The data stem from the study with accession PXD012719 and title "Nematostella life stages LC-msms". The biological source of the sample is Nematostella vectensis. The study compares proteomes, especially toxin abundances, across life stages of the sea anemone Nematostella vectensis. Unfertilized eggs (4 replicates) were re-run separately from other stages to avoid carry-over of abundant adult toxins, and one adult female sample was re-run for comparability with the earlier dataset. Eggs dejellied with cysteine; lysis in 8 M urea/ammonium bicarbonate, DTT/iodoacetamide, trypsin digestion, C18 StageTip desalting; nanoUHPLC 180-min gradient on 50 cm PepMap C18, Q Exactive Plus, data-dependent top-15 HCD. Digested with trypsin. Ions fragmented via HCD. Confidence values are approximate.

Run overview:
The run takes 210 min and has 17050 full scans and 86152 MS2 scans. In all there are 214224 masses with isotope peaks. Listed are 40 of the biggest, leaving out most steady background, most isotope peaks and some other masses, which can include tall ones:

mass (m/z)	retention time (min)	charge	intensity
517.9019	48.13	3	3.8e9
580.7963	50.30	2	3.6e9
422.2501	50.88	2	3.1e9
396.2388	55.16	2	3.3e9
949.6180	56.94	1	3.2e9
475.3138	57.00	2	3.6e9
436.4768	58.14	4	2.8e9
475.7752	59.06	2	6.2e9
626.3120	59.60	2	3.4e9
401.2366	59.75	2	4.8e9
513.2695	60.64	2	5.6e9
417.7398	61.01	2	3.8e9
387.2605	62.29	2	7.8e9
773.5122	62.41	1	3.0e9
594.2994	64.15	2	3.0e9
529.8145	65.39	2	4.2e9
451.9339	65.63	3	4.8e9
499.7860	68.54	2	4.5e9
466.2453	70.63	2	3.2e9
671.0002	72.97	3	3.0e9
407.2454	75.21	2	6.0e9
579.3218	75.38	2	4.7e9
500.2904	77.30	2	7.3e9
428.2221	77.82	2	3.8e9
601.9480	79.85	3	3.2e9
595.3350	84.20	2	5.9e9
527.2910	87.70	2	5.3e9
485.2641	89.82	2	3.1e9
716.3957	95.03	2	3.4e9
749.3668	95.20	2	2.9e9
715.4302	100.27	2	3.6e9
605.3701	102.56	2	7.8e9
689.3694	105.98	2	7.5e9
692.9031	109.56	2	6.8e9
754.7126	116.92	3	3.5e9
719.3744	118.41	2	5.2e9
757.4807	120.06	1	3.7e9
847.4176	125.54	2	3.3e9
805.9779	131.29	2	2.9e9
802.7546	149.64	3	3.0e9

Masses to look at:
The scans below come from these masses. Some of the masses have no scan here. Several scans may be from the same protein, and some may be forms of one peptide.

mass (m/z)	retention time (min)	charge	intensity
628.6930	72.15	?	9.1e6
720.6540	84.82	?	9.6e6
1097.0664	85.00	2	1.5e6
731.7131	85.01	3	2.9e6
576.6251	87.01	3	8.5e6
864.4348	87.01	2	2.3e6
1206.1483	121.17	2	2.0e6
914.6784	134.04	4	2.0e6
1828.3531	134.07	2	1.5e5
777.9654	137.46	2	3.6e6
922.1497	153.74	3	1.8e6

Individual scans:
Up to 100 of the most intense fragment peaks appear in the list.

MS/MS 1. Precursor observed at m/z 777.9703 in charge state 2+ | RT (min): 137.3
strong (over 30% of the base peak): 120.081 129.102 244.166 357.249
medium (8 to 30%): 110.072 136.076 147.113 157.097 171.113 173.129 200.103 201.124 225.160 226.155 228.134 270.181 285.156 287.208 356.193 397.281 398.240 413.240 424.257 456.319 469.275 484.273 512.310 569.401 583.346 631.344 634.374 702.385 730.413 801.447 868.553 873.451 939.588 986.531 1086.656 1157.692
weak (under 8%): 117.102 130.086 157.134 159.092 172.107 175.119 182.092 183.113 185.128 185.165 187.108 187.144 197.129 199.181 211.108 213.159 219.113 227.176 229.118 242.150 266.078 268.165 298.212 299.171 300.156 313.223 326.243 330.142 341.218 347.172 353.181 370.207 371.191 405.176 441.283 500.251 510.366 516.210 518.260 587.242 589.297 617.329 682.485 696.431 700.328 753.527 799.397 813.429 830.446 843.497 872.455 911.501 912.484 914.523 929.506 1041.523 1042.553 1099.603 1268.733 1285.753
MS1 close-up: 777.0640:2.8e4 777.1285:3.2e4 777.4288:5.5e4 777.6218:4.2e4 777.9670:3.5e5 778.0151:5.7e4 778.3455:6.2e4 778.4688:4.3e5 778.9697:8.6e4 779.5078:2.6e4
Identified fragments: [(147.113, "y1 +K"), (244.166, "y2 +P"), (357.249, "y3 +I"), (456.319, "y4 +V"), (569.401, "y5 +L"), (682.485, "y6 +L"), (753.527, "y7 +A"), (868.553, "y8 +D"), (939.588, "y9 +A"), (1086.656, "y10 +F"), (1157.692, "y11 +A"), (1285.753, "y12 +Q"), (171.113, "b2 +LG"), (270.181, "b3 +V"), (398.240, "b4 +Q"), (469.275, "b5 +A"), (873.451, "b9"), (986.531, "b10 +L"), (129.102, "y1-H2O"), (130.086, "y1-NH3"), (226.155, "y2-H2O"), (1268.733, "y12-NH3"), (634.374, "y12-H2O²⁺"), (441.283, "a5"), (157.097, "int(GV)"), (157.134, "int(AL-CO)"), (172.107, "int(QA-CO)"), (185.128, "int(AL)"), (185.165, "int(LV-CO)"), (199.181, "int(LL-CO)"), (200.103, "int(QA)"), (213.159, "int(LV)"), (219.113, "int(AF)"), (227.176, "int(LL)"), (228.134, "int(VQ)"), (285.156, "int(GVQ)"), (298.212, "int(ALL)"), (299.171, "int(VQA)"), (300.156, "int(DAL)"), (326.243, "int(LLV)"), (347.172, "int(QAF)"), (356.193, "int(GVQA)"), (371.191, "int(ADAL)"), (397.281, "int(ALLV)"), (405.176, "int(AFAD)"), (413.240, "int(DALL)"), (120.081, "Imm-F")]
Possible sequences: {"LGVQAFADALLVIPK": "90%"}
From: Uncharacterized protein (NEMVEDRAFT_v1g160314, A7RLY5)

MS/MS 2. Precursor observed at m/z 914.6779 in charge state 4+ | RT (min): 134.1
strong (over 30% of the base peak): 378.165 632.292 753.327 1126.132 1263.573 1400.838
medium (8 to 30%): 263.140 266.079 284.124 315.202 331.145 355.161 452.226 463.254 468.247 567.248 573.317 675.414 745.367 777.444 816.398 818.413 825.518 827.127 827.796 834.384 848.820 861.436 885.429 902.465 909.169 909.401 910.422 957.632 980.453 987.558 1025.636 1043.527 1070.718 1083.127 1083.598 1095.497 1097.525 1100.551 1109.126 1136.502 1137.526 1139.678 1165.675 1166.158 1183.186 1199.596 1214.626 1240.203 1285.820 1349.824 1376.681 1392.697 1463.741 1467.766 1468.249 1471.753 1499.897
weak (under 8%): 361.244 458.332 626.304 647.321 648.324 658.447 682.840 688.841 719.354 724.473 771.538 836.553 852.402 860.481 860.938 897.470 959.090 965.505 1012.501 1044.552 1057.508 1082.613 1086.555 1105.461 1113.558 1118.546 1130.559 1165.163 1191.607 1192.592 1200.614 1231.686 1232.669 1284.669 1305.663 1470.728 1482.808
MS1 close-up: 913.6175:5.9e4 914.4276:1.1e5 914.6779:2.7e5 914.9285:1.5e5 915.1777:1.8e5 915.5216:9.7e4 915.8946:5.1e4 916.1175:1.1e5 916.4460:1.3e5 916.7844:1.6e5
Identified fragments: [(452.226, "y3 +NYR"), (567.248, "y4 +D"), (753.327, "y5 +W"), (852.402, "y6 +V"), (980.453, "y8 +AG"), (1095.497, "y9 +D"), (1263.573, "y11 +PA"), (632.292, "y11²⁺"), (1376.681, "y12 +I"), (688.841, "y12²⁺"), (648.324, "b5"), (719.354, "b6 +A"), (834.384, "b7 +D"), (1136.502, "b10 +SNT"), (1470.728, "b14-H2O"), (284.124, "int(PAD)"), (355.161, "int(PADA)"), (468.247, "int(PVGVD)")]
Possible sequences: {"LLEEYADSNTPVGVDLSSGEAMIPADAGVWDNYR at M+1": "90%"}
From: Uncharacterized protein (NEMVEDRAFT_v1g160314, A7RLY5)

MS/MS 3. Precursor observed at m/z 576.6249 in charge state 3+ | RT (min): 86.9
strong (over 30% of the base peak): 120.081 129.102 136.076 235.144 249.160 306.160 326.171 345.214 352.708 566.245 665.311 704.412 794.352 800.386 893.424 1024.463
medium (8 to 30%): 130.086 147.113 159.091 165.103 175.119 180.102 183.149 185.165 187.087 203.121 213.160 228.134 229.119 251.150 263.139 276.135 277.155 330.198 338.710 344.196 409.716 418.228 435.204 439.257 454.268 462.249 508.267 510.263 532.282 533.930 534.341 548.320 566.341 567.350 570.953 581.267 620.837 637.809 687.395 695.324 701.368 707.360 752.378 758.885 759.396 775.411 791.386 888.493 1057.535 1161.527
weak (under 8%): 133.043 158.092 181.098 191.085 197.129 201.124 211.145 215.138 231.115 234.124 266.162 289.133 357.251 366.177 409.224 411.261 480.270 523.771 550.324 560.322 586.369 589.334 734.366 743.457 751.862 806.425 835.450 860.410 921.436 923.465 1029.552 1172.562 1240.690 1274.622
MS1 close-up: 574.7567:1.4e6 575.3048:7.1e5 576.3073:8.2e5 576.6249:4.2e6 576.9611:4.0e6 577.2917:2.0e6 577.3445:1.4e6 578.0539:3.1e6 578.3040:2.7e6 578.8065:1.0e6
Identified fragments: [(175.119, "y1 +R"), (306.160, "y2 +M"), (435.204, "y3 +E"), (566.245, "y4 +M"), (665.311, "y5 +V"), (794.352, "y6 +E"), (893.424, "y7 +V"), (1024.463, "y8 +M"), (1161.527, "y9 +H"), (581.267, "y9²⁺"), (1274.622, "y10 +L"), (637.809, "y10²⁺"), (695.324, "y11²⁺ +D"), (751.862, "y12²⁺ +I"), (800.386, "y13²⁺ +P"), (533.930, "y13³⁺"), (454.268, "b4"), (567.350, "b5 +L"), (704.412, "b6 +H"), (352.708, "b6²⁺"), (835.450, "b7 +M"), (418.228, "b7²⁺"), (532.282, "b9²⁺ +VE"), (158.092, "y1-NH3"), (289.133, "y2-NH3"), (791.386, "y13-H2O²⁺"), (550.324, "b5-NH3"), (687.395, "b6-NH3"), (344.196, "b6-NH3²⁺"), (409.224, "b7-H2O²⁺"), (409.716, "b7-NH3²⁺"), (523.771, "b9-NH3²⁺"), (570.953, "precursor-NH3³⁺"), (183.149, "int(PI-CO)"), (201.124, "int(ID-CO)"), (203.121, "int(MV-CO)"), (211.145, "int(PI)"), (229.119, "int(ID)"), (231.115, "int(MV)"), (251.150, "int(LH)"), (326.171, "int(PID)"), (366.177, "int(DLH)"), (439.257, "int(PIDL)"), (707.360, "int(PIDLHM)")]
Possible sequences: {"KPIDLHMVEVMEMR": "99%"}
From: Uncharacterized protein (NEMVEDRAFT_v1g160314, A7RLY5)

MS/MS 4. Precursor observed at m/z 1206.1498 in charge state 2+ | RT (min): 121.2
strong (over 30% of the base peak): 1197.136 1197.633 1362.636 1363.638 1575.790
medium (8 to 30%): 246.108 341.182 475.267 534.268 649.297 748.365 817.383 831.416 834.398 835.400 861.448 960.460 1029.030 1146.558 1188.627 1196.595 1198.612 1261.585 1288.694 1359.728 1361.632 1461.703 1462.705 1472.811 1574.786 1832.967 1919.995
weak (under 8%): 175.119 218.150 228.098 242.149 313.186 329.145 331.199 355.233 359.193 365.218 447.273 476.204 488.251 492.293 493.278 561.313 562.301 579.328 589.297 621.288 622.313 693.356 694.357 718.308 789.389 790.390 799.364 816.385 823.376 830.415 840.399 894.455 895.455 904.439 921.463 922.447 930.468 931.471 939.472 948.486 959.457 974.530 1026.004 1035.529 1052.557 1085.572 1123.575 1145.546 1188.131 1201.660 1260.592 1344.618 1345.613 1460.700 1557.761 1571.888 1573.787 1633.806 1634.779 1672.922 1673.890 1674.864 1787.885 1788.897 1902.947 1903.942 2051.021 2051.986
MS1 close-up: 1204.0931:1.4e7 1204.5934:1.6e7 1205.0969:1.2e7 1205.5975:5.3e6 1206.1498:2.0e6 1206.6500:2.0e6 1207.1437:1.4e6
Identified fragments: [(175.119, "y1 +R"), (534.268, "y4 +EVM"), (649.297, "y5 +D"), (748.365, "y6 +V"), (861.448, "y7 +L"), (974.530, "y8 +L"), (1201.660, "y10 +NL"), (1288.694, "y11 +S"), (1359.728, "y12 +A"), (1472.811, "y13 +I"), (1571.888, "y14 +V"), (1672.922, "y15 +T"), (1832.967, "y16 +C[Carbamidomethyl]"), (1919.995, "y17 +S"), (1029.030, "y18²⁺ +H"), (1085.572, "y19²⁺ +L"), (242.149, "b2 +QL"), (355.233, "b3 +L"), (492.293, "b4 +H"), (579.328, "b5 +S"), (840.399, "b7 +C[Carbamidomethyl]T"), (939.472, "b8 +V"), (1052.557, "b9 +I"), (562.301, "b10²⁺ +A"), (475.267, "b4-NH3"), (561.313, "b5-H2O"), (823.376, "b7-NH3"), (921.463, "b8-H2O"), (922.447, "b8-NH3"), (1035.529, "b9-NH3"), (1197.136, "precursor-H2O²⁺"), (1197.633, "precursor-NH3²⁺")]
Possible sequences: {"QLLHSC[Carbamidomethyl]TVIASNLLLVDEVMR": "90%"}
From: Uncharacterized protein (NEMVEDRAFT_v1g160314, A7RLY5)

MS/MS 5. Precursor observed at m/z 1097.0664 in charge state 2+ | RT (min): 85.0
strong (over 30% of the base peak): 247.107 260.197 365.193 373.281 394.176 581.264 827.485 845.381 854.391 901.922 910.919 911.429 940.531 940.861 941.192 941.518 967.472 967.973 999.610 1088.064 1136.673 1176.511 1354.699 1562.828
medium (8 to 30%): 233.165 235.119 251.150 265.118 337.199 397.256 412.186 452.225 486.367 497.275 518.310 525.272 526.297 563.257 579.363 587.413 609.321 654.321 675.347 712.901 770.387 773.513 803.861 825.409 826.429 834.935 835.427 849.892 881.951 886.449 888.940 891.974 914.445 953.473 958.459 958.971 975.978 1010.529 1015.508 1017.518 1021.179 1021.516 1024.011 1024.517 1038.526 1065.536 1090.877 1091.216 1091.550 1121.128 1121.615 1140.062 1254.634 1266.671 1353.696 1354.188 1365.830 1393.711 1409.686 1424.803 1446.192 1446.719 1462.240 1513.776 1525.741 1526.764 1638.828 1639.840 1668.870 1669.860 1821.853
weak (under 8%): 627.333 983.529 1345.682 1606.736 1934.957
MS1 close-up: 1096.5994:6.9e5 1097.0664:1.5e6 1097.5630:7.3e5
Identified fragments: [(260.197, "y2 +IK"), (373.281, "y3 +L"), (486.367, "y4 +I"), (587.413, "y5 +T"), (773.513, "y7 +SV"), (999.610, "y9 +PE"), (1136.673, "y10 +H"), (1424.803, "y12 +C[Carbamidomethyl]K"), (712.901, "y12²⁺"), (1668.870, "y14 +ED"), (834.935, "y14²⁺"), (265.118, "b2 +YT"), (412.186, "b3 +F"), (525.272, "b4 +I"), (654.321, "b5 +E"), (1606.736, "b13"), (803.861, "b13²⁺"), (854.391, "b14²⁺ +T"), (910.919, "b15²⁺ +I"), (967.472, "b16²⁺ +L"), (1024.011, "b17²⁺ +I"), (826.429, "y14-NH3²⁺"), (247.107, "b2-H2O"), (394.176, "b3-H2O"), (1176.511, "b9-H2O"), (845.381, "b14-H2O²⁺"), (901.922, "b15-H2O²⁺"), (958.459, "b16-H2O²⁺"), (958.971, "b16-NH3²⁺"), (1015.508, "b17-NH3²⁺"), (497.275, "a4"), (1088.064, "precursor-H2O²⁺"), (627.333, "int(PESVTI)"), (967.973, "b16²⁺ isotope"), (1669.860, "y14 isotope")]
Possible sequences: {"YTFIEDC[Carbamidomethyl]KHPESVTILIK": "99%"}
From: Uncharacterized protein (NEMVEDRAFT_v1g160314, A7RLY5)

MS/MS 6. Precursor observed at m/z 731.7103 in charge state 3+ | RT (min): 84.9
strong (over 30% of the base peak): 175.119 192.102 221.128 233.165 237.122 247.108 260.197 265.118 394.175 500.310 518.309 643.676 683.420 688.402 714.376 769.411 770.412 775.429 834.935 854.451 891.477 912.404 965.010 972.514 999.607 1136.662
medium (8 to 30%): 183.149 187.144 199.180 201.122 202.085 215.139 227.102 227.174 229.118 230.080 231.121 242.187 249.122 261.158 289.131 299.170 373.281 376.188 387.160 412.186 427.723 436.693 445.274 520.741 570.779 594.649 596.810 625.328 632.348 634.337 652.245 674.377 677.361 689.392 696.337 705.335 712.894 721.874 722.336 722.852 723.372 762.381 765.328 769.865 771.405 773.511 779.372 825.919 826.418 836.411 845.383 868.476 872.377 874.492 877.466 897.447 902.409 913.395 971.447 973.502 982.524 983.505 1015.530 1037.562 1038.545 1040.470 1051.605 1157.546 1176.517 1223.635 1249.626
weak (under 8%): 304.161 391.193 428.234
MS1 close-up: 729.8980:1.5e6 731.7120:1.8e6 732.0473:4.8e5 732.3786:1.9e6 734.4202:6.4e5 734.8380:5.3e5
The same neutral mass as scan 5, at another charge and at about the same time. Shared peaks include scan 5's b3, y2, y3, y7, y9, y10, y12²⁺ and y14²⁺.
Identified fragments: [(260.197, "y2 +IK"), (373.281, "y3 +L"), (187.144, "y3²⁺"), (773.511, "y7"), (999.607, "y9 +PE"), (500.310, "y9²⁺"), (1136.662, "y10 +H"), (712.894, "y12²⁺ +C[Carbamidomethyl]K"), (770.412, "y13²⁺ +D"), (834.935, "y14²⁺ +E"), (891.477, "y15²⁺ +I"), (594.649, "y15³⁺"), (965.010, "y16²⁺ +F"), (643.676, "y16³⁺"), (1015.530, "y17²⁺ +T"), (677.361, "y17³⁺"), (265.118, "b2 +YT"), (412.186, "b3 +F"), (242.187, "y2-H2O"), (826.418, "y14-NH3²⁺"), (247.108, "b2-H2O"), (394.175, "b3-H2O"), (1176.517, "b9-H2O"), (845.383, "b14-H2O²⁺"), (902.409, "b15-NH3²⁺"), (237.122, "a2")]
Possible sequences: {"YTFIEDC[Carbamidomethyl]KHPESVTILIK": "99%"}
From: Uncharacterized protein (NEMVEDRAFT_v1g160314, A7RLY5)

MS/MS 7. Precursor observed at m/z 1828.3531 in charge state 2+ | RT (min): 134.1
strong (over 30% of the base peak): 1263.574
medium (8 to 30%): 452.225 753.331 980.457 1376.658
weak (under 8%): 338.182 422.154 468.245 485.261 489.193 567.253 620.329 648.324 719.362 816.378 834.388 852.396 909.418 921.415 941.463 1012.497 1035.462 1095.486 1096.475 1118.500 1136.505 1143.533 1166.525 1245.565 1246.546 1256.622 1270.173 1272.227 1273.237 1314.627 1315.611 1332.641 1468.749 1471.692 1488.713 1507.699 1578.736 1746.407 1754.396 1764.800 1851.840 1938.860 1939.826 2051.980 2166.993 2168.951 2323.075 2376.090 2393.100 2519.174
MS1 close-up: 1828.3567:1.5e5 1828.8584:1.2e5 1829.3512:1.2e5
Identified fragments: [(338.182, "y2 +YR"), (452.225, "y3 +N"), (567.253, "y4 +D"), (753.331, "y5 +W"), (852.396, "y6 +V"), (909.418, "y7 +G"), (980.457, "y8 +A"), (1095.486, "y9 +D"), (1166.525, "y10 +A"), (1263.574, "y11 +P"), (1376.658, "y12 +I"), (1507.699, "y13 +M"), (1578.736, "y14 +A"), (1764.800, "y16 +GE"), (1851.840, "y17 +S"), (1938.860, "y18 +S"), (2166.993, "y20 +DL"), (2323.075, "y22 +GV"), (2519.174, "y24 +PV"), (485.261, "b4"), (648.324, "b5 +Y"), (719.362, "b6 +A"), (834.388, "b7 +D"), (921.415, "b8 +S"), (1035.462, "b9 +N"), (1136.505, "b10 +T"), (1332.641, "b12 +PV"), (1488.713, "b14 +GV"), (1245.565, "y11-H2O"), (1246.546, "y11-NH3"), (816.378, "b7-H2O"), (1118.500, "b10-H2O"), (1314.627, "b12-H2O"), (1315.611, "b12-NH3"), (1471.692, "b14-NH3"), (620.329, "a5"), (422.154, "int(EEY)"), (468.245, "int(PVGVD)")]
Possible sequences: {"LLEEYADSNTPVGVDLSSGEAMIPADAGVWDNYR at M+1": "99%"}
From: Uncharacterized protein (NEMVEDRAFT_v1g160314, A7RLY5)

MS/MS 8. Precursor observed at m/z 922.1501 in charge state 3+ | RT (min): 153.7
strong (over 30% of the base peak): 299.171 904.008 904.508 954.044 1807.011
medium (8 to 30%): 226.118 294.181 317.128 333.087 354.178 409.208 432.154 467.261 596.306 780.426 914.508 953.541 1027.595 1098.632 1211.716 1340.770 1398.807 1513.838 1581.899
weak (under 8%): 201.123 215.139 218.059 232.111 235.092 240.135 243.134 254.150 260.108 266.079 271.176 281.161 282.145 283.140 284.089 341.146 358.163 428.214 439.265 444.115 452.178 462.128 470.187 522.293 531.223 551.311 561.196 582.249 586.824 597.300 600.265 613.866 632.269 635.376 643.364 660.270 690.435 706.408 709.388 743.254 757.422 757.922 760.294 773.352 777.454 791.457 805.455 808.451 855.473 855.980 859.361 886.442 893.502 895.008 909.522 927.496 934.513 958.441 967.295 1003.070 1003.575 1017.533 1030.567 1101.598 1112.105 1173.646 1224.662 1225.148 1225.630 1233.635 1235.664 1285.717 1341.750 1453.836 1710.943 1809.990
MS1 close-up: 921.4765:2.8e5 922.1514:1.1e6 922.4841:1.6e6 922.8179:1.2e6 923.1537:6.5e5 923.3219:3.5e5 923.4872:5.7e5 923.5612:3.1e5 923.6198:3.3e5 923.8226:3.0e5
Identified fragments: [(294.181, "y2 +FK"), (409.208, "y3 +D"), (522.293, "y4 +I"), (635.376, "y5 +L"), (706.408, "y6 +A"), (777.454, "y7 +A"), (914.508, "y8 +H"), (1027.595, "y9 +I"), (1098.632, "y10 +A"), (1211.716, "y11 +I"), (1340.770, "y12 +E"), (1453.836, "y13 +L"), (1581.899, "y15 +GA"), (791.457, "y15²⁺"), (855.473, "y17²⁺ +GA"), (1807.011, "y18 +P"), (904.008, "y18²⁺"), (953.541, "y19²⁺ +V"), (1003.070, "y20²⁺ +V"), (1233.635, "y24²⁺"), (299.171, "b3 +NAI"), (428.214, "b4 +E"), (600.265, "b6 +DG"), (760.294, "b7 +C[Carbamidomethyl]"), (859.361, "b8 +V"), (958.441, "b9 +V"), (895.008, "y18-H2O²⁺"), (281.161, "b3-H2O"), (282.145, "b3-NH3"), (582.249, "b6-H2O"), (271.176, "a3"), (215.139, "int(IE-CO)"), (218.059, "int(GC[Carbamidomethyl])"), (226.118, "int(PGA)"), (232.111, "int(C[Carbamidomethyl]V-CO)"), (243.134, "int(IE)"), (254.150, "int(VPG)"), (260.108, "int(C[Carbamidomethyl]V)"), (283.140, "int(PGAG)"), (317.128, "int(GC[Carbamidomethyl]V)"), (333.087, "int(DGC[Carbamidomethyl])"), (354.178, "int(PGAGA)"), (358.163, "int(IED)"), (432.154, "int(DGC[Carbamidomethyl]V)"), (462.128, "int(EDGC[Carbamidomethyl])"), (467.261, "int(PGAGAL)"), (855.980, "y17²⁺ isotope"), (904.508, "y18²⁺ isotope"), (954.044, "y19²⁺ isotope"), (1003.575, "y20²⁺ isotope")]
Possible sequences: {"NAIEDGC[Carbamidomethyl]VVPGAGALEIAIHAALIDFK": "99%"}
From: Uncharacterized protein (NEMVEDRAFT_v1g160314, A7RLY5)

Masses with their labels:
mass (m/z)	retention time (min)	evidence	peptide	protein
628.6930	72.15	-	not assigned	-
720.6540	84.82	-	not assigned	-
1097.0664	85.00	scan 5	YTFIEDC[Carbamidomethyl]KHPESVTILIK	Uncharacterized protein (A7RLY5)
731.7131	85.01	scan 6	YTFIEDC[Carbamidomethyl]KHPESVTILIK	Uncharacterized protein (A7RLY5)
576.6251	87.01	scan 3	KPIDLHMVEVMEMR	Uncharacterized protein (A7RLY5)
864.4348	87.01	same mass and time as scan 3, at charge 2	KPIDLHMVEVMEMR	Uncharacterized protein (A7RLY5)
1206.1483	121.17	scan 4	QLLHSC[Carbamidomethyl]TVIASNLLLVDEVMR	Uncharacterized protein (A7RLY5)
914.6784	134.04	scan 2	LLEEYADSNTPVGVDLSSGEAMIPADAGVWDNYR at M+1	Uncharacterized protein (A7RLY5)
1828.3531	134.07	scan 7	LLEEYADSNTPVGVDLSSGEAMIPADAGVWDNYR at M+1	Uncharacterized protein (A7RLY5)
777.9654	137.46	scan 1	LGVQAFADALLVIPK	Uncharacterized protein (A7RLY5)
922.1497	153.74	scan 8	NAIEDGC[Carbamidomethyl]VVPGAGALEIAIHAALIDFK	Uncharacterized protein (A7RLY5)

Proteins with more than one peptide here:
- Scans 1, 2, 3, 4, 5, 6, 7 and 8: 6 peptides of Uncharacterized protein (NEMVEDRAFT_v1g160314, A7RLY5). These scans cover residues 184-197, 362-379, 402-428, 437-451, 468-501 and 505-525 of its 534 residues.